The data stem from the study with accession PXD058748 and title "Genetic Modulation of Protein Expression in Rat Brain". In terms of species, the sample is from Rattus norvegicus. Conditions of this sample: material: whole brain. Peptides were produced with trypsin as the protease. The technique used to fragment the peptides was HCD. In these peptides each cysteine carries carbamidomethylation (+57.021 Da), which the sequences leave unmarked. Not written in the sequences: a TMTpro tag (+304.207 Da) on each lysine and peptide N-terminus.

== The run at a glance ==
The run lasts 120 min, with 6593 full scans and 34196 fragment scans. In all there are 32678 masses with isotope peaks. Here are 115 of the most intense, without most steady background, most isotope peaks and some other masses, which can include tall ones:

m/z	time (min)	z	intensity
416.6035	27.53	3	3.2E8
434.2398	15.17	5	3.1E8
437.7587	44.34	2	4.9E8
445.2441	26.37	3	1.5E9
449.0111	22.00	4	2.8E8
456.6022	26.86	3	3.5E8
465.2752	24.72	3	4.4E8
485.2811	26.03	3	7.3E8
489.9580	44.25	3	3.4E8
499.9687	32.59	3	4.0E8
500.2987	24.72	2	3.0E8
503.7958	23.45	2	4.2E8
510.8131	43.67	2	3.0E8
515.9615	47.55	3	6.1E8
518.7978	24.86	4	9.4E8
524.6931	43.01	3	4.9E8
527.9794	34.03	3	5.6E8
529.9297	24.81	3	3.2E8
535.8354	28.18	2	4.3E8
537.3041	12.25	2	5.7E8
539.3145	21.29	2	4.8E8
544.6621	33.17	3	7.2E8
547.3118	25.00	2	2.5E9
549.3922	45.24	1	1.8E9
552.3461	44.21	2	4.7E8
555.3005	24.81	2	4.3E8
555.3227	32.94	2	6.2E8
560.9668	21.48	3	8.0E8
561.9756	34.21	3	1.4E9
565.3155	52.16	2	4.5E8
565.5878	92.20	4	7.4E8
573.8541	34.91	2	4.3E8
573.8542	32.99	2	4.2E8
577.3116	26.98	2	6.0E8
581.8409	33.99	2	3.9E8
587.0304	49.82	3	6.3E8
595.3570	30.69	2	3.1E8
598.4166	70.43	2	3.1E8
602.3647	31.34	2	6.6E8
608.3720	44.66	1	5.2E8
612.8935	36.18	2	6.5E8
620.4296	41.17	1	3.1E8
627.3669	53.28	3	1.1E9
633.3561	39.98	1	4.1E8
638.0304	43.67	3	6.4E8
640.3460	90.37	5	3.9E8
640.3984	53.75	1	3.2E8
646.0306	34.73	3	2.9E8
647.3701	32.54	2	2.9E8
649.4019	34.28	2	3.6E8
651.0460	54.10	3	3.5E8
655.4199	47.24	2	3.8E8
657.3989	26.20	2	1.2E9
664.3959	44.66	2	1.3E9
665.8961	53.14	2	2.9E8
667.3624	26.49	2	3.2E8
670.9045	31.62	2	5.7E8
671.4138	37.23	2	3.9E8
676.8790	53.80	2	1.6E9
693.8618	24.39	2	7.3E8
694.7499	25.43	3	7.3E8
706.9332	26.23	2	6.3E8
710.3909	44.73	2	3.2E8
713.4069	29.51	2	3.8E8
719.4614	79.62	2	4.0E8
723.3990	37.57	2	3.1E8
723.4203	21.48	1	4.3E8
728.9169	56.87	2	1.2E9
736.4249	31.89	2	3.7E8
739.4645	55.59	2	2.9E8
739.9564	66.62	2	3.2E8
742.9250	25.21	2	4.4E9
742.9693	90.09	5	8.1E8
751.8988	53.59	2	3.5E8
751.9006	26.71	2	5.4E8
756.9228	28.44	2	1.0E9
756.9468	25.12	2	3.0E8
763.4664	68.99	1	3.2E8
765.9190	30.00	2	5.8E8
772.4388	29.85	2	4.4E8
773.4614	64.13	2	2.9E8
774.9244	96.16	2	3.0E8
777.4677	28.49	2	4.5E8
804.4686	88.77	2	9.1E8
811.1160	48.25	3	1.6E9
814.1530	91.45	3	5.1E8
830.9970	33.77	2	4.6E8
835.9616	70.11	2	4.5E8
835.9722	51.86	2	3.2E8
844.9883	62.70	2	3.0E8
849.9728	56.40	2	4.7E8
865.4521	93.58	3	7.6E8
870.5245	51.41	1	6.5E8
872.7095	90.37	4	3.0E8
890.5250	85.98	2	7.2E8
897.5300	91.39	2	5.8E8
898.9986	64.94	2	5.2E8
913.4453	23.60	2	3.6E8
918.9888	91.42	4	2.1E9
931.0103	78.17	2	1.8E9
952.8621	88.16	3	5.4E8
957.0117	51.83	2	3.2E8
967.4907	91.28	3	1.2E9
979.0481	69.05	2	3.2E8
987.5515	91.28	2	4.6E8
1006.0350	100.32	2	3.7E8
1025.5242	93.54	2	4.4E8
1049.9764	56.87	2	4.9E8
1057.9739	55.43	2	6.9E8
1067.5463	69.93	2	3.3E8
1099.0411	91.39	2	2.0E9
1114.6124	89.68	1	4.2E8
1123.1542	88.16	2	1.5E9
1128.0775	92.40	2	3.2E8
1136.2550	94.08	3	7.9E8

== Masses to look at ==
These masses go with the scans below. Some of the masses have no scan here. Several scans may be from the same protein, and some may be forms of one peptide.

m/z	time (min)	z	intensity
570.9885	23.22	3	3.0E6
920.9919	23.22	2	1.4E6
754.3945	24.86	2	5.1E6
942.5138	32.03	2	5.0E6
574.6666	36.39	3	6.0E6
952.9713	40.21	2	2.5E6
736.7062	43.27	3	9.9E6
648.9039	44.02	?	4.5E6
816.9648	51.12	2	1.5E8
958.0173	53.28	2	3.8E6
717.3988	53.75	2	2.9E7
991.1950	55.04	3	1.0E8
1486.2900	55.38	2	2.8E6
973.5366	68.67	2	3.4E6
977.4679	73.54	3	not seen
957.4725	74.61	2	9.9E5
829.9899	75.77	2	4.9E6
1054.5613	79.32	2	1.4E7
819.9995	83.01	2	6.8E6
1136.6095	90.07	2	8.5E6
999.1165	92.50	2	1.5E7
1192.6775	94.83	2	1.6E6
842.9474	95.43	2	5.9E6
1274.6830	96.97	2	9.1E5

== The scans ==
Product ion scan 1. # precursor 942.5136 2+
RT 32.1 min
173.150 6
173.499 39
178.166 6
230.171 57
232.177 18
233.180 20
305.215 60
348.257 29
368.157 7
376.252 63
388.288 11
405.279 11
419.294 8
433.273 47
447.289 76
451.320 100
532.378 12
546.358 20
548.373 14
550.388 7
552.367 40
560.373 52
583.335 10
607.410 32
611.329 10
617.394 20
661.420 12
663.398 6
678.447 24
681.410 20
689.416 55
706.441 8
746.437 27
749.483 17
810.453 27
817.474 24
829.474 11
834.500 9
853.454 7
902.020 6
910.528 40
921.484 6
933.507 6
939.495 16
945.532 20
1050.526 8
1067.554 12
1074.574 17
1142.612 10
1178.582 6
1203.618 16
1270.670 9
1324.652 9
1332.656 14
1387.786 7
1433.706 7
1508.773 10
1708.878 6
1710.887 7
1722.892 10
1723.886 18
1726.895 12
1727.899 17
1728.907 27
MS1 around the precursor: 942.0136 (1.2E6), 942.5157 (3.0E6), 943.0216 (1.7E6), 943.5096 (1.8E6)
Assignment: AALEQQEEETK 0.99
From: KN motif and ankyrin repeat domains 4 (Kank4, D4A6X3)
Fragment matches:
| m/z | ion |
|---|---|
| 305.215 | whole tag |
| 348.257 | a1 |
| 376.252 | b1 |
| 419.294 | a2 |
| 447.289 | b2 |
| 451.320 | y1 |
| 532.378 | a3 |
| 552.367 | y2 |
| 560.373 | b3 |
| 661.420 | a4 |
| 663.398 | y3-H2O |
| 681.410 | y3 |
| 689.416 | b4 |
| 810.453 | y4 |
| 817.474 | b5 |
| 921.484 | y5-H2O |
| 933.507 | prec-H2O²⁺ |
| 939.495 | y5 |
| 945.532 | b6 |
| 1050.526 | y6-NH3 |
| 1067.554 | y6 |
| 1074.574 | b7 |
| 1178.582 | y7-NH3 |
| 1203.618 | b8 |
| 1324.652 | y8 |
| 1332.656 | b9 |
| 1433.706 | b10 |
| 1508.773 | y10 |

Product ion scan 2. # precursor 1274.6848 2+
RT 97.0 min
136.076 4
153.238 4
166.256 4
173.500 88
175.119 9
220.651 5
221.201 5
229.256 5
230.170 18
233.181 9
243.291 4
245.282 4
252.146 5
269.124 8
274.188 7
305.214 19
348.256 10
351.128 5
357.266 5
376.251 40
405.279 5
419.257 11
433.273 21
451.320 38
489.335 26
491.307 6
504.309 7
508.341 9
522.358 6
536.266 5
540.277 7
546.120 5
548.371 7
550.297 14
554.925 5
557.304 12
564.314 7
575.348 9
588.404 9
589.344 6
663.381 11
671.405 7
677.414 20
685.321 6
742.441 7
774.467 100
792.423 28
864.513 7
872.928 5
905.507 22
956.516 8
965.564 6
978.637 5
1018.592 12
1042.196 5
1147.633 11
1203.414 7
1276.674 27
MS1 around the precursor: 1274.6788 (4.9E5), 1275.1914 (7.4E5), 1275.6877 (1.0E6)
Assignment: NMLELLEEMPNGVPPEK 0.99
From: Cyclin-dependent kinase-like 5 (Cdkl5, A0ABK0LP10)
Fragment matches:
| m/z | ion |
|---|---|
| 269.124 | internal PNG |
| 305.214 | whole tag |
| 419.257 | b1 |
| 451.320 | y1 |
| 550.297 | b2 |
| 663.381 | b3 |
| 677.414 | y3 |
| 774.467 | y4 |
| 792.423 | b4 |
| 905.507 | b5 |
| 1018.592 | b6 |
| 1147.633 | b7 |
| 1276.674 | b8 |

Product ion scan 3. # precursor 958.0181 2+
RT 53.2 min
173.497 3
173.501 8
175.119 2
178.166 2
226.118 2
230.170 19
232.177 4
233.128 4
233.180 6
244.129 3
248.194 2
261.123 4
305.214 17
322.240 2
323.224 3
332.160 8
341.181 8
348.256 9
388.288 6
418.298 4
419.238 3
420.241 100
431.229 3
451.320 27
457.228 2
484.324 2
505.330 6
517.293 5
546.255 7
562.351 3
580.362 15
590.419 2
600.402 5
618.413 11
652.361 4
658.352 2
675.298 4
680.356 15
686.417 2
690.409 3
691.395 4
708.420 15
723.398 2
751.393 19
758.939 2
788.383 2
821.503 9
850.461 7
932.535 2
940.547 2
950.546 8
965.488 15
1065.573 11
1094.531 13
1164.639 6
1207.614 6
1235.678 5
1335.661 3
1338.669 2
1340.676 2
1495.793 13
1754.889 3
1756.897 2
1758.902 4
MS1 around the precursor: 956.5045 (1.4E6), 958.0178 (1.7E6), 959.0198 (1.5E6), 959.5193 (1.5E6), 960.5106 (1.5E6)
Assignment: DPYAVDEIQEK 0.99
From: Versican core protein (Vcan, D4A8Y6)
Fragment matches:
| m/z | ion |
|---|---|
| 233.128 | internal PY-CO |
| 261.123 | internal PY |
| 305.214 | whole tag |
| 332.160 | internal PYA |
| 420.241 | b1 |
| 431.229 | internal PYAV |
| 451.320 | y1 |
| 457.228 | internal VDEI |
| 517.293 | b2 |
| 546.255 | internal PYAVD |
| 562.351 | y2-H2O |
| 580.362 | y2 |
| 652.361 | a3 |
| 675.298 | internal PYAVDE |
| 680.356 | b3 |
| 690.409 | y3-H2O |
| 691.395 | y3-NH3 |
| 708.420 | y3 |
| 723.398 | a4 |
| 751.393 | b4 |
| 821.503 | y4 |
| 850.461 | b5 |
| 932.535 | y5-H2O |
| 950.546 | y5 |
| 965.488 | b6 |
| 1065.573 | y6 |
| 1094.531 | b7 |
| 1164.639 | y7 |
| 1207.614 | b8 |
| 1235.678 | y8 |
| 1335.661 | b9 |
| 1495.793 | y10 |

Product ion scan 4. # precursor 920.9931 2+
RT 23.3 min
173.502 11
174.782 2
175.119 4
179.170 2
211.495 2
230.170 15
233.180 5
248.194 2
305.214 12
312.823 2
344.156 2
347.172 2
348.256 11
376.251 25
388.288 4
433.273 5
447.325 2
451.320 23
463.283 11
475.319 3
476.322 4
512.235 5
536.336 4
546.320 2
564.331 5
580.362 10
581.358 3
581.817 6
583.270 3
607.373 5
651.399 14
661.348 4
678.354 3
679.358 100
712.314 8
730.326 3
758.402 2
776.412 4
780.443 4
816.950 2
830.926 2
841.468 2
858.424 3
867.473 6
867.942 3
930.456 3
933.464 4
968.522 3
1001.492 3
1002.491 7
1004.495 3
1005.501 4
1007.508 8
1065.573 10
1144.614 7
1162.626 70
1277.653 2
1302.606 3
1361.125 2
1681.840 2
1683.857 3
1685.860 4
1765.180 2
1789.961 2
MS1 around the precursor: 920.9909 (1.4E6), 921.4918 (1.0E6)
Assignment: ASTDPPTSEAEK 0.99
From: Storkhead box 2 (Stox2, A0A8I5ZTK2)
Fragment matches:
| m/z | ion |
|---|---|
| 305.214 | whole tag |
| 348.256 | a1 |
| 376.251 | b1 |
| 451.320 | y1 |
| 463.283 | b2 |
| 512.235 | internal PPTSE |
| 536.336 | a3 |
| 546.320 | b3-H2O |
| 564.331 | b3 |
| 580.362 | y2 |
| 581.817 | y8²⁺ |
| 583.270 | internal PPTSEA |
| 651.399 | y3 |
| 661.348 | b4-H2O |
| 679.358 | b4 |
| 758.402 | b5-H2O |
| 776.412 | b5 |
| 780.443 | y4 |
| 867.473 | y5 |
| 968.522 | y6 |
| 1065.573 | y7 |
| 1144.614 | y8-H2O |
| 1162.626 | y8 |
| 1277.653 | y9 |

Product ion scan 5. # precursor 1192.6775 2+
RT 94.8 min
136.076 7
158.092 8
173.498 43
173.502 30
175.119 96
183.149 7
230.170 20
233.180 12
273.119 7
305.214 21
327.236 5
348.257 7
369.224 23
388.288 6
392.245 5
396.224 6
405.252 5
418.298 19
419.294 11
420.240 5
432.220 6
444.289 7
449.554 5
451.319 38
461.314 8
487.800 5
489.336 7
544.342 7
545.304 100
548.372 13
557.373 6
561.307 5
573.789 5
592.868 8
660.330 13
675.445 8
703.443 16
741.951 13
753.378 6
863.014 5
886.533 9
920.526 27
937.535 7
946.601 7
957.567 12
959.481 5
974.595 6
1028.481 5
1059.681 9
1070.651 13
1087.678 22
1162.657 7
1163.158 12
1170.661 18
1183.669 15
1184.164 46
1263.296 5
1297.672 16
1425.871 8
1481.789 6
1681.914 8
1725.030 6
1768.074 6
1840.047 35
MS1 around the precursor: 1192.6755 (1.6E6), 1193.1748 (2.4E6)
Assignment: RLETVALPLQGLEDLAADR 0.99
From: Microtubule-actin cross-linking factor 1 (Macf1, D3ZHV2)
Fragment matches:
| m/z | ion |
|---|---|
| 158.092 | y1-NH3 |
| 175.119 | y1 |
| 273.119 | y2-NH3 |
| 305.214 | whole tag |
| 396.224 | internal PLQG |
| 432.220 | y4 |
| 461.314 | b1 |
| 545.304 | y5 |
| 557.373 | b2-NH3 |
| 660.330 | y6 |
| 675.445 | a3 |
| 703.443 | b3 |
| 741.951 | b11²⁺ |
| 863.014 | b13²⁺ |
| 886.533 | b5-NH3 |
| 920.526 | b14²⁺ |
| 946.601 | a6 |
| 957.567 | b6-NH3 |
| 959.481 | y9 |
| 974.595 | b6 |
| 1059.681 | a7 |
| 1070.651 | b7-NH3 |
| 1087.678 | b7 |
| 1183.669 | prec-H2O²⁺ |
| 1184.164 | prec-NH3²⁺ |
| 1297.672 | y12 |
| 1425.871 | b10 |
| 1481.789 | y14 |
| 1681.914 | y16 |
| 1725.030 | b13 |
| 1840.047 | b14 |

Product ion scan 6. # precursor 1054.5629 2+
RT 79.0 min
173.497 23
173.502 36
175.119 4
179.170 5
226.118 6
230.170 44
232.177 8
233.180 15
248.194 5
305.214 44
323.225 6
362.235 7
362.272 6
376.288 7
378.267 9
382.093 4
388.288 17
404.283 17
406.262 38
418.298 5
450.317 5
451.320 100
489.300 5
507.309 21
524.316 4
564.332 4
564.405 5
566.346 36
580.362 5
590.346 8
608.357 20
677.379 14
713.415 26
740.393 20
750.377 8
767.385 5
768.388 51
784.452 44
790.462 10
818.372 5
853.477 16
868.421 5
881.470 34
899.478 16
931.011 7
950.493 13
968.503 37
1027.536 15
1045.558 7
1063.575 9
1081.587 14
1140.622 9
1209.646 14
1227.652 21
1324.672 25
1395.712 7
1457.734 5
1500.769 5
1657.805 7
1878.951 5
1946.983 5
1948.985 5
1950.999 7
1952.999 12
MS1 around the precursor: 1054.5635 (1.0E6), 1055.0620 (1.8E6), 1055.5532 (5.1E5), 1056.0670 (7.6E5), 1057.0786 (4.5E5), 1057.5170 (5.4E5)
Assignment: TTTCISLQDAFDK 0.99
From: WD repeat-containing protein 7 (Wdr7, Q9ERH3)
Fragment matches:
| m/z | ion |
|---|---|
| 305.214 | whole tag |
| 378.267 | a1 |
| 406.262 | b1 |
| 451.320 | y1 |
| 489.300 | b2-H2O |
| 507.309 | b2 |
| 566.346 | y2 |
| 580.362 | a3 |
| 590.346 | b3-H2O |
| 608.357 | b3 |
| 713.415 | y3 |
| 740.393 | a4 |
| 750.377 | b4-H2O |
| 768.388 | b4 |
| 784.452 | y4 |
| 853.477 | a5 |
| 881.470 | b5 |
| 899.478 | y5 |
| 950.493 | b6-H2O |
| 968.503 | b6 |
| 1027.536 | y6 |
| 1045.558 | prec-H2O²⁺ |
| 1063.575 | b7-H2O |
| 1081.587 | b7 |
| 1140.622 | y7 |
| 1209.646 | b8 |
| 1227.652 | y8 |
| 1324.672 | b9 |
| 1395.712 | b10 |
| 1500.769 | y10 |
| 1657.805 | b12 |

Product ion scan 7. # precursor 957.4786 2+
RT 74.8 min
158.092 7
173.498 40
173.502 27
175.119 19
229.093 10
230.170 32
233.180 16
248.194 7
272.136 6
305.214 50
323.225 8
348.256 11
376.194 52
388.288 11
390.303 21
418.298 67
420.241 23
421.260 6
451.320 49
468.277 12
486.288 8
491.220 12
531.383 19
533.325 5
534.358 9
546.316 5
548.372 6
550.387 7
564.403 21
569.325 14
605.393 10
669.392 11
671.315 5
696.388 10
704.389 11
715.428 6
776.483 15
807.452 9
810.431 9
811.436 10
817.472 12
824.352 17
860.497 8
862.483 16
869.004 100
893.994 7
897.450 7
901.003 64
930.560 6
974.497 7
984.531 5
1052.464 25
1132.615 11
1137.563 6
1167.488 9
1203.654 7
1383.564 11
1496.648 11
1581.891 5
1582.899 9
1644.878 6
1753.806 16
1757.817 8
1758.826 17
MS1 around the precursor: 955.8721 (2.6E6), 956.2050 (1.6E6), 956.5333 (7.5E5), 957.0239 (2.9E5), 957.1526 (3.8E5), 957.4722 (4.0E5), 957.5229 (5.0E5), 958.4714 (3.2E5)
Assignment: LLSEDVEGFEDSNR 0.90
From: Hephaestin (Heph, Q920H8)
Fragment matches:
| m/z | ion |
|---|---|
| 158.092 | y1-NH3 |
| 175.119 | y1 |
| 272.136 | y2-NH3 |
| 305.214 | whole tag |
| 376.194 | y3 |
| 390.303 | a1 |
| 418.298 | b1 |
| 491.220 | y4 |
| 531.383 | b2 |
| 824.352 | y7 |
| 862.483 | b5 |
| 1052.464 | y9 |
| 1167.488 | y10 |
| 1383.564 | y12 |
| 1496.648 | y13 |

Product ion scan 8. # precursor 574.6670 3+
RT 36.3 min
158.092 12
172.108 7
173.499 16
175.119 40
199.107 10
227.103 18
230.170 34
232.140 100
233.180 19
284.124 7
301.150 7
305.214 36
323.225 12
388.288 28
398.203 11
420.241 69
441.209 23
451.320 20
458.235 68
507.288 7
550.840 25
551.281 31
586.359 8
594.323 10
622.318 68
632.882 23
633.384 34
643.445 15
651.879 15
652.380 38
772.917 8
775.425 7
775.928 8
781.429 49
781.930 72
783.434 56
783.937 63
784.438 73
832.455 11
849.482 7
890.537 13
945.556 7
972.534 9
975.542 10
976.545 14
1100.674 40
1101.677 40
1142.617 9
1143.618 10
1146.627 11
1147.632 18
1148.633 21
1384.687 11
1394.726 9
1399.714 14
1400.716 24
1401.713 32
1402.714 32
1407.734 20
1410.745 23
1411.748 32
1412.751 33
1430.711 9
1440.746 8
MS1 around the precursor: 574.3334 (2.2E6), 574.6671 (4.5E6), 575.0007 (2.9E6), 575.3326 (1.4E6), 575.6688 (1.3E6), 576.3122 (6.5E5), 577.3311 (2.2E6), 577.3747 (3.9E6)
Assignment: DMAPLKPEGR 0.99
From: Rab3 GTPase-activating protein catalytic subunit (rCG_46526, A6IBW4)
Fragment matches:
| m/z | ion |
|---|---|
| 158.092 | y1-NH3 |
| 175.119 | y1 |
| 232.140 | y2 |
| 284.124 | internal PEG |
| 305.214 | whole tag |
| 420.241 | b1 |
| 441.209 | y4-NH3 |
| 458.235 | y4 |
| 550.840 | y7²⁺ |
| 551.281 | b2 |
| 586.359 | y8²⁺ |
| 594.323 | a3 |
| 622.318 | b3 |
| 632.882 | b6²⁺ |
| 633.384 | b6²⁺ isotope |
| 643.445 | internal PLK |
| 651.879 | y9²⁺ |
| 832.455 | b5 |
| 890.537 | y5 |
| 1100.674 | y7 |
| 1101.677 | y7 isotope |

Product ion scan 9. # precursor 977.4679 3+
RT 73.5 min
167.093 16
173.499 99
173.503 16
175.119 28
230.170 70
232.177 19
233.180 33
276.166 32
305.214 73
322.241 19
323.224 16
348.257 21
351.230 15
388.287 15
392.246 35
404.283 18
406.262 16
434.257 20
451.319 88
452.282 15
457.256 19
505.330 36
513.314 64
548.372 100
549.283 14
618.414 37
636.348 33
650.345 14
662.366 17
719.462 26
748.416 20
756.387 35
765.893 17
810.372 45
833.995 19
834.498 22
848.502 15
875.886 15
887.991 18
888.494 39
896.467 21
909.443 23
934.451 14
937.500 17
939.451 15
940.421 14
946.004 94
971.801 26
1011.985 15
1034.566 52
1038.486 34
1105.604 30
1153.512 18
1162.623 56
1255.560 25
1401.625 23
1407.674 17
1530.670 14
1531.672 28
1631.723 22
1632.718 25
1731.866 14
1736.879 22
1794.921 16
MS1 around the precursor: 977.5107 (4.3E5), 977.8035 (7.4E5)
Assignment: SLLTEADAGHTEFTDEVYQNETR 0.99
From: Myoferlin (Myof, A0ABK0LPZ8)
Fragment matches:
| m/z | ion |
|---|---|
| 175.119 | y1 |
| 276.166 | y2 |
| 305.214 | whole tag |
| 392.246 | b1 |
| 505.330 | b2 |
| 618.414 | b3 |
| 650.345 | b10²⁺ |
| 719.462 | b4 |
| 756.387 | b12-H2O²⁺ |
| 810.372 | y6 |
| 848.502 | b5 |
| 875.886 | y14-H2O²⁺ |
| 909.443 | y7 |
| 971.801 | prec-NH3³⁺ |
| 1034.566 | b7 |
| 1038.486 | y8 |
| 1105.604 | b8 |
| 1153.512 | y9 |
| 1162.623 | b9 |
| 1401.625 | y11 |
| 1530.670 | y12 |
| 1631.723 | y13 |
| 1632.718 | y13 isotope |

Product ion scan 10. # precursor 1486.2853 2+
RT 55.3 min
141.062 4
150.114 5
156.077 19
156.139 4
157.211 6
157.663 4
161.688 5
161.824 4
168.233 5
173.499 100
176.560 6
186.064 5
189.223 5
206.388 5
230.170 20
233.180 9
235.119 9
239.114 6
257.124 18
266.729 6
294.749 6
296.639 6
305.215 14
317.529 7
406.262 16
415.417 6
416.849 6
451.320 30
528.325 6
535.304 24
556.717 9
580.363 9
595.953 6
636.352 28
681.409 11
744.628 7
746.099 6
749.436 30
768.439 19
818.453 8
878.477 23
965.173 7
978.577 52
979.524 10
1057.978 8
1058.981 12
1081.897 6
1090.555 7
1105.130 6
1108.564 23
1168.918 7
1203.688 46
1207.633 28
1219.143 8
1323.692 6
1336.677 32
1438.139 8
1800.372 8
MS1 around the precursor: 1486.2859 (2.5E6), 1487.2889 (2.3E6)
Assignment: TETIETEVEPTPHPQPLSTEK 0.99
From: Erythrocyte membrane protein band 4.1-like 3 (Epb41l3, A6KF70)
Fragment matches:
| m/z | ion |
|---|---|
| 235.119 | internal PH |
| 305.215 | whole tag |
| 406.262 | b1 |
| 451.320 | y1 |
| 535.304 | b2 |
| 580.363 | y2 |
| 636.352 | b3 |
| 681.409 | y3 |
| 749.436 | b4 |
| 768.439 | y4 |
| 818.453 | y12²⁺ |
| 878.477 | b5 |
| 978.577 | y6 |
| 979.524 | b6 |
| 1090.555 | b7-H2O |
| 1108.564 | b7 |
| 1203.688 | y8 |
| 1207.633 | b8 |
| 1219.143 | y19²⁺ |
| 1336.677 | b9 |

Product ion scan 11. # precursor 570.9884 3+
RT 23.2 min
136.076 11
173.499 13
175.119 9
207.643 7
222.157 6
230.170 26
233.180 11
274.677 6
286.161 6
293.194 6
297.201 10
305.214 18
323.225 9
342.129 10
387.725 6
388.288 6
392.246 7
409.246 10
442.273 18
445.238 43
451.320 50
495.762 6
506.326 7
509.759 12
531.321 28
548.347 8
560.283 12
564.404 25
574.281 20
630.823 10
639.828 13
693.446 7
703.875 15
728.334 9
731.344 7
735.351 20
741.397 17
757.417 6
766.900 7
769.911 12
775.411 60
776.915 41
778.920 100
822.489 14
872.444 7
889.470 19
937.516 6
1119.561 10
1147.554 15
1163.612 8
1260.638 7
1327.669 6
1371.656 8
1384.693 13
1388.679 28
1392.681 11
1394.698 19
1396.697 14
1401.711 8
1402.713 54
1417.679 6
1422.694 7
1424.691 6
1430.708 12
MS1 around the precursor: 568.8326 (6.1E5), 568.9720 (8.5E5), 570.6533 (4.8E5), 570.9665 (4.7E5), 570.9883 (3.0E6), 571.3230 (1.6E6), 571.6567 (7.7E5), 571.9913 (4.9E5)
Assignment: SRPEDEELK 0.99
From: Acyl-CoA binding domain containing 7 (Acbd7, A0ABK0LD72)
Fragment matches:
| m/z | ion |
|---|---|
| 274.677 | b2²⁺ |
| 305.214 | whole tag |
| 342.129 | internal PED |
| 387.725 | b4²⁺ |
| 392.246 | b1 |
| 445.238 | b5²⁺ |
| 451.320 | y1 |
| 509.759 | b6²⁺ |
| 531.321 | b2-NH3 |
| 548.347 | b2 |
| 564.404 | y2 |
| 574.281 | b7²⁺ |
| 630.823 | b8²⁺ |
| 693.446 | y3 |
| 757.417 | b4-NH3 |
| 822.489 | y4 |
| 872.444 | b5-NH3 |
| 889.470 | b5 |
| 937.516 | y5 |
| 1119.561 | a7 |
| 1147.554 | b7 |
| 1163.612 | y7 |
| 1260.638 | b8 |

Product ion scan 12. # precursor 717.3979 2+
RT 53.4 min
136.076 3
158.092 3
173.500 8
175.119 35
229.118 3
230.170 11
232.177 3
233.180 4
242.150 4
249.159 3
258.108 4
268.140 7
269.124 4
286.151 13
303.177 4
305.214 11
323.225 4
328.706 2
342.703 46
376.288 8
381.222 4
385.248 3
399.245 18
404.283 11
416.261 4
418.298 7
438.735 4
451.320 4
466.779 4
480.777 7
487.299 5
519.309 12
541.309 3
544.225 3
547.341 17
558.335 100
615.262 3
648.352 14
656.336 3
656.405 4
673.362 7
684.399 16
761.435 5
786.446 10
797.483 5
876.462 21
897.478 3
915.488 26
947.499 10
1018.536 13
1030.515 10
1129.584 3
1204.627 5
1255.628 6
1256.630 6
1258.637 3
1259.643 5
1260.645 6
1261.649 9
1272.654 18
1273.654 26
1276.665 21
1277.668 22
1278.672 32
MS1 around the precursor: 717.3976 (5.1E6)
Assignment: VDEIDAAIQR 0.99
From: Microtubule-actin cross-linking factor 1 (Macf1, D3ZHV2)
Fragment matches:
| m/z | ion |
|---|---|
| 158.092 | y1-NH3 |
| 175.119 | y1 |
| 229.118 | internal ID |
| 242.150 | internal IQ |
| 258.108 | internal DAA |
| 286.151 | y2-NH3 |
| 303.177 | y2 |
| 305.214 | whole tag |
| 376.288 | a1 |
| 404.283 | b1 |
| 416.261 | y3 |
| 487.299 | y4 |
| 519.309 | b2 |
| 541.309 | y5-NH3 |
| 558.335 | y5 |
| 648.352 | b3 |
| 656.336 | y6-NH3 |
| 673.362 | y6 |
| 761.435 | b4 |
| 786.446 | y7 |
| 876.462 | b5 |
| 897.478 | y8-H2O |
| 915.488 | y8 |
| 947.499 | b6 |
| 1018.536 | b7 |
| 1030.515 | y9 |

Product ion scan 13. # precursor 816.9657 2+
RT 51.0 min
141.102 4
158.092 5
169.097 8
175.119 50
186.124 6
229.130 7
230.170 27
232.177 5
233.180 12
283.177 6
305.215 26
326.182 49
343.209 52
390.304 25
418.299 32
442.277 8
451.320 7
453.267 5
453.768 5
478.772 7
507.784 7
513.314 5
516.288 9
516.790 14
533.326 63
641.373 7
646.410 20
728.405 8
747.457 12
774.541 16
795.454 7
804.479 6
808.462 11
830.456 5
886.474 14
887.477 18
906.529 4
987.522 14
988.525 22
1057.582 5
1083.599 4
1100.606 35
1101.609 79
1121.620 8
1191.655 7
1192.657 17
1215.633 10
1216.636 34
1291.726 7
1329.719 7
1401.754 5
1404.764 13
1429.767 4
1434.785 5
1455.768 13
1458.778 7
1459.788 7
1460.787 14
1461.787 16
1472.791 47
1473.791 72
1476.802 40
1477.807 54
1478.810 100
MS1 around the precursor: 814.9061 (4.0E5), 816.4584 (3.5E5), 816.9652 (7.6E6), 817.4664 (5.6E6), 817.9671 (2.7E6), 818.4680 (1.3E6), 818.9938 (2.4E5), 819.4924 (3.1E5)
Assignment: LDLTGTSGAAVPAR 0.99
From: Heat shock 70 kDa protein 12A (Hspa12a, A0A8I6A691)
Fragment matches:
| m/z | ion |
|---|---|
| 158.092 | y1-NH3 |
| 175.119 | y1 |
| 229.130 | y2-NH3 |
| 305.215 | whole tag |
| 326.182 | y3-NH3 |
| 343.209 | y3 |
| 390.304 | a1 |
| 418.299 | b1 |
| 442.277 | y4 |
| 513.314 | y5 |
| 533.326 | b2 |
| 641.373 | y7 |
| 646.410 | b3 |
| 728.405 | y8 |
| 747.457 | b4 |
| 804.479 | b5 |
| 886.474 | y10 |
| 987.522 | y11 |
| 1100.606 | y12 |
| 1191.655 | b10 |
| 1215.633 | y13 |

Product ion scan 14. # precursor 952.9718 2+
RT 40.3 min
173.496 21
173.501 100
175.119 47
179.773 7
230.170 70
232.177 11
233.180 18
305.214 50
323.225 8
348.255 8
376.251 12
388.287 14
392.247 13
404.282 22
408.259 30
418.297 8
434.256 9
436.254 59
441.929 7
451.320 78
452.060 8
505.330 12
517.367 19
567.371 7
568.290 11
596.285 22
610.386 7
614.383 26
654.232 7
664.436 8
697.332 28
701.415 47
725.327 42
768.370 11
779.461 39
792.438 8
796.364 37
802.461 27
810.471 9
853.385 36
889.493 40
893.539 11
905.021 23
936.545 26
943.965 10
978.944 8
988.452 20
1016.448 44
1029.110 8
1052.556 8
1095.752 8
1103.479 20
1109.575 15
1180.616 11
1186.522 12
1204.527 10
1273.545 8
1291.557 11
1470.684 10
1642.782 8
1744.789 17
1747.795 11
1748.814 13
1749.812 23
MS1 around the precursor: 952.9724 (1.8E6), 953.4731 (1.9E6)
Assignment: MCEAGYSTSYK 0.99
From: Cathepsin B (Ctsb, P00787)
Fragment matches:
| m/z | ion |
|---|---|
| 305.214 | whole tag |
| 408.259 | a1 |
| 436.254 | b1 |
| 451.320 | y1 |
| 568.290 | a2 |
| 596.285 | b2 |
| 614.383 | y2 |
| 697.332 | a3 |
| 701.415 | y3 |
| 725.327 | b3 |
| 768.370 | a4 |
| 796.364 | b4 |
| 802.461 | y4 |
| 853.385 | b5 |
| 889.493 | y5 |
| 943.965 | prec-H2O²⁺ |
| 988.452 | a6 |
| 1016.448 | b6 |
| 1052.556 | y6 |
| 1103.479 | b7 |
| 1109.575 | y7 |
| 1180.616 | y8 |
| 1186.522 | b8-H2O |
| 1204.527 | b8 |
| 1273.545 | b9-H2O |
| 1291.557 | b9 |

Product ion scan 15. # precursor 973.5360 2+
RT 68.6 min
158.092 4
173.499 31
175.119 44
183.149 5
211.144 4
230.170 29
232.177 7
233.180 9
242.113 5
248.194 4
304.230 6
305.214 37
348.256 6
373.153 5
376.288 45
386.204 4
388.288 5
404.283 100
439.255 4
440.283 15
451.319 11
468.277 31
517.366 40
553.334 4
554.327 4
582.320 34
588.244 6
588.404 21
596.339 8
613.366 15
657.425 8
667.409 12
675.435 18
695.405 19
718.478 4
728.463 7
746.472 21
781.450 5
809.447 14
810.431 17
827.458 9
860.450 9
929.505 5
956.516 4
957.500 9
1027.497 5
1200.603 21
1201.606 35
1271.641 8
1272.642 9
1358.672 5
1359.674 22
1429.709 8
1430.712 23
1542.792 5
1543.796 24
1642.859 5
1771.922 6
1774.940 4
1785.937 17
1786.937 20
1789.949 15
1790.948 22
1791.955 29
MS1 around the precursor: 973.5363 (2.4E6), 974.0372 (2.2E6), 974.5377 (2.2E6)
Assignment: VIASAPSGMSQPLLDR 0.90
From: Ephrin type-B receptor 3 (Ephb3, A6JS76)
Fragment matches:
| m/z | ion |
|---|---|
| 158.092 | y1-NH3 |
| 175.119 | y1 |
| 242.113 | internal PSG |
| 305.214 | whole tag |
| 373.153 | internal PSGM |
| 376.288 | a1 |
| 386.204 | y3-NH3 |
| 404.283 | b1 |
| 439.255 | internal PLLD |
| 517.366 | b2 |
| 588.244 | internal PSGMSQ |
| 588.404 | b3 |
| 596.339 | y5-NH3 |
| 613.366 | y5 |
| 657.425 | b4-H2O |
| 675.435 | b4 |
| 718.478 | a5 |
| 728.463 | b5-H2O |
| 746.472 | b5 |
| 1200.603 | y11 |
| 1271.641 | y12 |
| 1272.642 | y12 isotope |
| 1358.672 | y13 |
| 1429.709 | y14 |
| 1542.792 | y15 |

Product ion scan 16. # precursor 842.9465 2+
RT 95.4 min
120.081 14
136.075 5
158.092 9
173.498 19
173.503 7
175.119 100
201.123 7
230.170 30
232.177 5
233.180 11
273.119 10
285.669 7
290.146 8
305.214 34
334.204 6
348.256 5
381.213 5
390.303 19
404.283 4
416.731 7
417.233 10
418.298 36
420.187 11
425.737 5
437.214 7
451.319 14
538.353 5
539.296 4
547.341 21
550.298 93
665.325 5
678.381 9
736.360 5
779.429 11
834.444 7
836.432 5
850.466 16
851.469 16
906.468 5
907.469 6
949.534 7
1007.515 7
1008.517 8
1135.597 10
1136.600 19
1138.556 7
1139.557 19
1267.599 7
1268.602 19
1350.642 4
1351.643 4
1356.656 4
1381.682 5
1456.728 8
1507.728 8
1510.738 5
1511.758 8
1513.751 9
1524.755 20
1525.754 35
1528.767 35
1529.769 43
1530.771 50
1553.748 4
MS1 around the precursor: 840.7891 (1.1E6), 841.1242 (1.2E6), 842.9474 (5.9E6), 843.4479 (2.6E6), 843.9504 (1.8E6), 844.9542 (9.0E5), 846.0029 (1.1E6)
Assignment: LEMTAVADIFDR 0.99
From: Microtubule-actin cross-linking factor 1 (Macf1, D3ZHV2)
Fragment matches:
| m/z | ion |
|---|---|
| 120.081 | imm(F) |
| 158.092 | y1-NH3 |
| 175.119 | y1 |
| 273.119 | y2-NH3 |
| 290.146 | y2 |
| 305.214 | whole tag |
| 390.303 | a1 |
| 418.298 | b1 |
| 420.187 | y3-NH3 |
| 437.214 | y3 |
| 547.341 | b2 |
| 550.298 | y4 |
| 665.325 | y5 |
| 678.381 | b3 |
| 736.360 | y6 |
| 779.429 | b4 |
| 850.466 | b5 |
| 851.469 | b5 isotope |
| 906.468 | y8 |
| 949.534 | b6 |
| 1007.515 | y9 |
| 1008.517 | y9 isotope |
| 1135.597 | b8 |
| 1138.556 | y10 |
| 1267.599 | y11 |

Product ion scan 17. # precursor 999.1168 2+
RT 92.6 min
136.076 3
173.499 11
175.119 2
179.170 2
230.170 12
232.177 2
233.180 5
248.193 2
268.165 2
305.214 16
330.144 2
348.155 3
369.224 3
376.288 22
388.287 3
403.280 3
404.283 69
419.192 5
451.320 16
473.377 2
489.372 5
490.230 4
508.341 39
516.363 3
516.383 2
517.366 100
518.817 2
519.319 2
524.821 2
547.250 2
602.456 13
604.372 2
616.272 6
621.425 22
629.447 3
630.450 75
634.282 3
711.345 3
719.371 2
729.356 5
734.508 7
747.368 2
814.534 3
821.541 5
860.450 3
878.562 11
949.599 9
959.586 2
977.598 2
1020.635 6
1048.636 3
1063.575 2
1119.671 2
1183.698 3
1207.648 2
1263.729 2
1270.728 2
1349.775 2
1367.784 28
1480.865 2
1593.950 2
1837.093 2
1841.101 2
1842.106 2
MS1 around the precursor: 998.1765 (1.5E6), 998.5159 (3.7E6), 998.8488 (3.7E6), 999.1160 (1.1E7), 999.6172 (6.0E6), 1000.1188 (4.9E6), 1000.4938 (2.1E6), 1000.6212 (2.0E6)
Assignment: VLIPSYAAGSIIGK 0.99
From: Neuro-oncological ventral antigen 1, isoform CRA_b (Nova1, A6HBF6)
Fragment matches:
| m/z | ion |
|---|---|
| 136.076 | imm(Y) |
| 305.214 | whole tag |
| 330.144 | internal PSY-H2O |
| 348.155 | internal PSY |
| 376.288 | a1 |
| 404.283 | b1 |
| 419.192 | internal PSYA |
| 451.320 | y1 |
| 489.372 | a2 |
| 490.230 | internal PSYAA |
| 508.341 | y2 |
| 517.366 | b2 |
| 547.250 | internal PSYAAG |
| 602.456 | a3 |
| 621.425 | y3 |
| 630.450 | b3 |
| 734.508 | y4 |
| 814.534 | b5 |
| 821.541 | y5 |
| 878.562 | y6 |
| 949.599 | y7 |
| 959.586 | b6-H2O |
| 977.598 | b6 |
| 1020.635 | y8 |
| 1048.636 | b7 |
| 1119.671 | b8 |
| 1183.698 | y9 |
| 1263.729 | b10 |
| 1270.728 | y10 |
| 1349.775 | y11-H2O |
| 1367.784 | y11 |
| 1480.865 | y12 |
| 1593.950 | y13 |

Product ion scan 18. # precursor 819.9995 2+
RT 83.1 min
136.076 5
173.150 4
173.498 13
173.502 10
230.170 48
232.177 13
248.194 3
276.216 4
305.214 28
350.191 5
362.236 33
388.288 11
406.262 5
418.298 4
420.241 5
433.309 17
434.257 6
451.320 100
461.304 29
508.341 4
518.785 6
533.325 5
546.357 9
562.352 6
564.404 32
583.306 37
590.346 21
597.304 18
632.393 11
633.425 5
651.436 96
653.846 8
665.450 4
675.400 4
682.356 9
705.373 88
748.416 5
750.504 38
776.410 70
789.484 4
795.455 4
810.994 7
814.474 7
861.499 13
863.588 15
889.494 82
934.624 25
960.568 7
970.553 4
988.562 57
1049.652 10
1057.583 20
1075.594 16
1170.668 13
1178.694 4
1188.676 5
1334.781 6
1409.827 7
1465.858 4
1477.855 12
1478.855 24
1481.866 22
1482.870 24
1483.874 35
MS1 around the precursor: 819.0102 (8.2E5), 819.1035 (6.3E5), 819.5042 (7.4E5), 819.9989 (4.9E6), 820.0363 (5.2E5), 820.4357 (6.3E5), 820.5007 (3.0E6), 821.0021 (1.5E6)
Assignment: GVEDALVSLK 0.99
From: Glutamate receptor ionotropic, NMDA 2A (Grin2a, Q00959)
Fragment matches:
| m/z | ion |
|---|---|
| 305.214 | whole tag |
| 362.236 | b1 |
| 433.309 | a2 |
| 451.320 | y1 |
| 461.304 | b2 |
| 562.352 | a3 |
| 564.404 | y2 |
| 590.346 | b3 |
| 633.425 | y3-H2O |
| 651.436 | y3 |
| 705.373 | b4 |
| 748.416 | a5 |
| 750.504 | y4 |
| 776.410 | b5 |
| 810.994 | prec-H2O²⁺ |
| 861.499 | a6 |
| 863.588 | y5 |
| 889.494 | b6 |
| 934.624 | y6 |
| 960.568 | a7 |
| 970.553 | b7-H2O |
| 988.562 | b7 |
| 1049.652 | y7 |
| 1057.583 | b8-H2O |
| 1075.594 | b8 |
| 1170.668 | b9-H2O |
| 1178.694 | y8 |
| 1188.676 | b9 |

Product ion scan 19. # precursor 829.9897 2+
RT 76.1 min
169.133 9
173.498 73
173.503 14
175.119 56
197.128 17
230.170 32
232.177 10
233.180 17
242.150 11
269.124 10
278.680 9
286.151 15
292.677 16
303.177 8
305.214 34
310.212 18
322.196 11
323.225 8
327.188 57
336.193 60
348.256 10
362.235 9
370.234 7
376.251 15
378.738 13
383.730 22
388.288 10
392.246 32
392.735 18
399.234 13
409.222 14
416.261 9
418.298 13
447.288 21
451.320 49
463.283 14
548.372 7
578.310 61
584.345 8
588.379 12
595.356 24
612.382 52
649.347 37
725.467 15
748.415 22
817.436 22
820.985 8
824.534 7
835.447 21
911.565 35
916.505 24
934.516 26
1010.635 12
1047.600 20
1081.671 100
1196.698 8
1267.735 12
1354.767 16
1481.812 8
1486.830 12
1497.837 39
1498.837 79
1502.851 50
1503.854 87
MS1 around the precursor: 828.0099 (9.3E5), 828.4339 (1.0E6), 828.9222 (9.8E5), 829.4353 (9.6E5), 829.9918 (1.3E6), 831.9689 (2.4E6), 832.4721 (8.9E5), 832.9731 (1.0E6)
Assignment: SADAVSVIPVLQR 0.99
From: ADP-sugar pyrophosphatase (Nudt5, Q6AY63)
Fragment matches:
| m/z | ion |
|---|---|
| 169.133 | internal PV-CO |
| 175.119 | y1 |
| 197.128 | internal PV |
| 242.150 | internal LQ |
| 286.151 | y2-NH3 |
| 303.177 | y2 |
| 305.214 | whole tag |
| 310.212 | internal VIP |
| 392.246 | b1 |
| 399.234 | y3-NH3 |
| 416.261 | y3 |
| 463.283 | b2 |
| 578.310 | b3 |
| 595.356 | y5-NH3 |
| 612.382 | y5 |
| 649.347 | b4 |
| 725.467 | y6 |
| 748.415 | b5 |
| 817.436 | b6-H2O |
| 820.985 | prec-H2O²⁺ |
| 824.534 | y7 |
| 835.447 | b6 |
| 911.565 | y8 |
| 916.505 | b7-H2O |
| 934.516 | b7 |
| 1010.635 | y9 |
| 1047.600 | b8 |
| 1081.671 | y10 |
| 1196.698 | y11 |
| 1267.735 | y12 |

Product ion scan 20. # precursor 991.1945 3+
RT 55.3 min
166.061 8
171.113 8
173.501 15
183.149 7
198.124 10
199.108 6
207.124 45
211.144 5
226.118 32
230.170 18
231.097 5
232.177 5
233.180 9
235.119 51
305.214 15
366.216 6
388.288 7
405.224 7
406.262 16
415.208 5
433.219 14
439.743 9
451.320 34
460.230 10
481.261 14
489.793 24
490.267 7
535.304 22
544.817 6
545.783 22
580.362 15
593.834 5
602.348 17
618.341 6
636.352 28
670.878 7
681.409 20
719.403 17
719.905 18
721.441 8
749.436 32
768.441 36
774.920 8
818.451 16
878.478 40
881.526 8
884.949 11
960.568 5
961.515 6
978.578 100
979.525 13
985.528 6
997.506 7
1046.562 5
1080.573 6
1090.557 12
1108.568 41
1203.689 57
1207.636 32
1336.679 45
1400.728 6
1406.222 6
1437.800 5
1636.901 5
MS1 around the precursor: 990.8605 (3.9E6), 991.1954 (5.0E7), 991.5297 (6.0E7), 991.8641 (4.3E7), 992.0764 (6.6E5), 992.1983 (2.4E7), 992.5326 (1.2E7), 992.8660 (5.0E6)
Same neutral mass as scan 10, in a different charge state and at about the same time. Shared peaks include scan 10's b9, y1, y2, y3, y4, y6, y8 and y12²⁺.
Assignment: TETIETEVEPTPHPQPLSTEK 0.99
From: Erythrocyte membrane protein band 4.1-like 3 (Epb41l3, A6KF70)
Fragment matches:
| m/z | ion |
|---|---|
| 171.113 | internal PT-CO |
| 183.149 | internal PL-CO |
| 198.124 | internal PQ-CO |
| 199.108 | internal PT |
| 207.124 | internal PH-CO |
| 211.144 | internal PL |
| 226.118 | internal PQ |
| 231.097 | internal ET |
| 235.119 | internal PH |
| 305.214 | whole tag |
| 406.262 | b1 |
| 433.219 | internal PTPH |
| 451.320 | y1 |
| 460.230 | internal PHPQ |
| 489.793 | y6²⁺ |
| 535.304 | b2 |
| 544.817 | y7-H2O²⁺ |
| 580.362 | y2 |
| 593.834 | y8-NH3²⁺ |
| 602.348 | y8²⁺ |
| 618.341 | b3-H2O |
| 636.352 | b3 |
| 670.878 | y9²⁺ |
| 681.409 | y3 |
| 719.403 | y10²⁺ |
| 719.905 | y10²⁺ isotope |
| 721.441 | a4 |
| 749.436 | b4 |
| 768.441 | y4 |
| 818.451 | y12²⁺ |
| 878.478 | b5 |
| 881.526 | y5 |
| 884.949 | b13²⁺ |
| 960.568 | y6-H2O |
| 961.515 | b6-H2O |
| 978.578 | y6 |
| 979.525 | b6 |
| 985.528 | prec-NH3³⁺ |
| 997.506 | b15²⁺ |
| 1080.573 | a7 |
| 1090.557 | b7-H2O |
| 1108.568 | b7 |
| 1203.689 | y8 |
| 1207.636 | b8 |
| 1336.679 | b9 |
| 1437.800 | y10 |

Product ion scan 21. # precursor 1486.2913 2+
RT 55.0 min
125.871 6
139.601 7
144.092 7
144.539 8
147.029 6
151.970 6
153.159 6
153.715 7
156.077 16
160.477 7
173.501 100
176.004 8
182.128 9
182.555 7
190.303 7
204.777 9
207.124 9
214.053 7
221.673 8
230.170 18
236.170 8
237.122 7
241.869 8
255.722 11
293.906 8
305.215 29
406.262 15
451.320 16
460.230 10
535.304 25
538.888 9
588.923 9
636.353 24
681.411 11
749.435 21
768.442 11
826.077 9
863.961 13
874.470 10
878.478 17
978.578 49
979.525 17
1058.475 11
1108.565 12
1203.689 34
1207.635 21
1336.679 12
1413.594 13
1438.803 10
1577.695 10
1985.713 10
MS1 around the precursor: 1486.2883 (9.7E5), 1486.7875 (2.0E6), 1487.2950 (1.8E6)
Same neutral mass as scan 20, at another charge and at about the same time. Shared peaks include scan 20's b7, b8, b9, y1, y3, y4, y6 and y8.
Assignment: TETIETEVEPTPHPQPLSTEK 0.99
From: Erythrocyte membrane protein band 4.1-like 3 (Epb41l3, A6KF70)
Fragment matches:
| m/z | ion |
|---|---|
| 305.215 | whole tag |
| 406.262 | b1 |
| 451.320 | y1 |
| 460.230 | internal PHPQ |
| 535.304 | b2 |
| 636.353 | b3 |
| 681.411 | y3 |
| 749.435 | b4 |
| 768.442 | y4 |
| 874.470 | y13-NH3²⁺ |
| 878.478 | b5 |
| 978.578 | y6 |
| 979.525 | b6 |
| 1108.565 | b7 |
| 1203.689 | y8 |
| 1207.635 | b8 |
| 1336.679 | b9 |

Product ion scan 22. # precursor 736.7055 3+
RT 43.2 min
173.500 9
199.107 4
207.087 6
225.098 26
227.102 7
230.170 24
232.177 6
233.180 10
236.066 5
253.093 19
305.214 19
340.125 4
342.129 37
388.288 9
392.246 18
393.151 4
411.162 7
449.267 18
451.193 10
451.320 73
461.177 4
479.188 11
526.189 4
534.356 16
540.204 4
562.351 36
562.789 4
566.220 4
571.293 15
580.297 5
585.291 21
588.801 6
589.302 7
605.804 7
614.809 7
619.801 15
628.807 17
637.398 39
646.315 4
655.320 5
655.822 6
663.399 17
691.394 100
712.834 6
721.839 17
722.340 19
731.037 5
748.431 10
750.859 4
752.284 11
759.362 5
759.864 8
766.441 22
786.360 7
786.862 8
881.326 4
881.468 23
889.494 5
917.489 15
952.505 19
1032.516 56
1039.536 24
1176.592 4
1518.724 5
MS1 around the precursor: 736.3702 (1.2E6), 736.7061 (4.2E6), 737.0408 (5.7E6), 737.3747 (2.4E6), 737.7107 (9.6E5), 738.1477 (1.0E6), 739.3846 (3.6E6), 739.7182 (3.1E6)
Assignment: SGLEPEDHSADEWK 0.99
From: Sorbin and SH3 domain containing 1 (Sorbs1, A0ABK0LDC1)
Fragment matches:
| m/z | ion |
|---|---|
| 199.107 | internal EP-CO |
| 207.087 | internal HS-H2O |
| 225.098 | internal HS |
| 227.102 | internal EP |
| 253.093 | internal DH |
| 305.214 | whole tag |
| 340.125 | internal DHS |
| 342.129 | internal PED |
| 392.246 | b1 |
| 411.162 | internal DHSA |
| 449.267 | b2 |
| 451.320 | y1 |
| 479.188 | internal PEDH |
| 534.356 | a3 |
| 562.351 | b3 |
| 566.220 | internal PEDHS |
| 585.291 | b8²⁺ |
| 588.801 | y7²⁺ |
| 589.302 | y7²⁺ isotope |
| 619.801 | b9-H2O²⁺ |
| 628.807 | b9²⁺ |
| 637.398 | y2 |
| 646.315 | y8²⁺ |
| 655.320 | b10-H2O²⁺ |
| 655.822 | b10-H2O²⁺ isotope |
| 663.399 | a4 |
| 691.394 | b4 |
| 712.834 | b11-H2O²⁺ |
| 721.839 | b11²⁺ |
| 722.340 | b11²⁺ isotope |
| 731.037 | prec-NH3³⁺ |
| 748.431 | y3-H2O |
| 759.362 | y10²⁺ |
| 759.864 | y10²⁺ isotope |
| 766.441 | y3 |
| 786.360 | b12²⁺ |
| 786.862 | b12²⁺ isotope |
| 881.468 | y4 |
| 889.494 | a6 |
| 917.489 | b6 |
| 952.505 | y5 |
| 1032.516 | b7 |
| 1039.536 | y6 |
| 1176.592 | y7 |

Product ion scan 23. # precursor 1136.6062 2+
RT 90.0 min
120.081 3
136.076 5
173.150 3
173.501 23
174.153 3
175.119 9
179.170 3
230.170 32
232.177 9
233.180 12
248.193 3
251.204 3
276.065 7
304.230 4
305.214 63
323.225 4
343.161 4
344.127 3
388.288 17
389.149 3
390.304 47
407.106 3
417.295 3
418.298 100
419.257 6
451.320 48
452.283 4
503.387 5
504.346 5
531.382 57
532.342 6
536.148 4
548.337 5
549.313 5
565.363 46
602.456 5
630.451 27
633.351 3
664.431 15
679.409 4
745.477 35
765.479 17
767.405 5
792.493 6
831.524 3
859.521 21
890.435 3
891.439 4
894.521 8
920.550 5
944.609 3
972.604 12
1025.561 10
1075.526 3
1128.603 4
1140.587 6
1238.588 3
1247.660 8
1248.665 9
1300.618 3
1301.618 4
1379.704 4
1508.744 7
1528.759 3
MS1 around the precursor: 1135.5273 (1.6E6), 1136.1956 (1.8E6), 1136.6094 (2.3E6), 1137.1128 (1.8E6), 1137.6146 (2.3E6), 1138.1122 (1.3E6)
Assignment: ILVDNLCDMETVNK 0.99
From: Protein phosphatase 1 regulatory subunit 12A (Ppp1r12a, Q10728)
Fragment matches:
| m/z | ion |
|---|---|
| 276.065 | internal CD |
| 305.214 | whole tag |
| 343.161 | internal DNL |
| 389.149 | internal LCD |
| 390.304 | a1 |
| 407.106 | internal CDM |
| 418.298 | b1 |
| 451.320 | y1 |
| 503.387 | a2 |
| 531.382 | b2 |
| 536.148 | internal CDME |
| 548.337 | y2-NH3 |
| 565.363 | y2 |
| 602.456 | a3 |
| 630.451 | b3 |
| 664.431 | y3 |
| 745.477 | b4 |
| 765.479 | y4 |
| 831.524 | a5 |
| 859.521 | b5 |
| 894.521 | y5 |
| 944.609 | a6 |
| 972.604 | b6 |
| 1025.561 | y6 |
| 1140.587 | y7 |
| 1247.660 | b8 |
| 1248.665 | b8 isotope |
| 1300.618 | y8 |
| 1301.618 | y8 isotope |

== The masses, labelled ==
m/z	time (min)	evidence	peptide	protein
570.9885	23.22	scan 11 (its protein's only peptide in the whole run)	SRPEDEELK	Acbd7 (rests on one peptide)
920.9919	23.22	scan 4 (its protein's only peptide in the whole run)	ASTDPPTSEAEK	Stox2 (rests on one peptide)
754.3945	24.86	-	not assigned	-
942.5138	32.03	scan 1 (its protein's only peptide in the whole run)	AALEQQEEETK	Kank4 (rests on one peptide)
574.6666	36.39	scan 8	DMAPLKPEGR	Rab3 GTPase-activating protein catalytic subunit (A6IBW4)
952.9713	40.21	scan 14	MCEAGYSTSYK	Ctsb
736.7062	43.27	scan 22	SGLEPEDHSADEWK	Sorbs1
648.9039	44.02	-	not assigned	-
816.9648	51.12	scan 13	LDLTGTSGAAVPAR	Hspa12a
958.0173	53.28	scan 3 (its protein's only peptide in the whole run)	DPYAVDEIQEK	Vcan (rests on one peptide)
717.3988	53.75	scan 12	VDEIDAAIQR	Macf1
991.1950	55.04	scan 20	TETIETEVEPTPHPQPLSTEK	Epb41l3
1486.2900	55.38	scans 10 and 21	TETIETEVEPTPHPQPLSTEK	Epb41l3
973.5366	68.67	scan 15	VIASAPSGMSQPLLDR	Ephb3
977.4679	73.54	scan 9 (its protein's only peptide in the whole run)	SLLTEADAGHTEFTDEVYQNETR	Myof (rests on one peptide)
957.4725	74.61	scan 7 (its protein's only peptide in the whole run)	LLSEDVEGFEDSNR	Heph (rests on one peptide)
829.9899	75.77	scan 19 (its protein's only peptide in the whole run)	SADAVSVIPVLQR	Nudt5 (rests on one peptide)
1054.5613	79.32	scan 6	TTTCISLQDAFDK	Wdr7
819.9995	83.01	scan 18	GVEDALVSLK	Grin2a
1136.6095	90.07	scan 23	ILVDNLCDMETVNK	Ppp1r12a
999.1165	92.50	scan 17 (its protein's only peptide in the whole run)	VLIPSYAAGSIIGK	Nova1 (rests on one peptide)
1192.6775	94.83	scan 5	RLETVALPLQGLEDLAADR	Macf1
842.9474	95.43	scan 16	LEMTAVADIFDR	Macf1
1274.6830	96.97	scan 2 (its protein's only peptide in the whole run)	NMLELLEEMPNGVPPEK	Cdkl5 (rests on one peptide)

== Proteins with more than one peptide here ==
- Scans 5, 12 and 16: 3 peptides of Microtubule-actin cross-linking factor 1 (Macf1, D3ZHV2). These scans cover residues 2704-2722, 3705-3714 and 5122-5133 of its 5430 residues.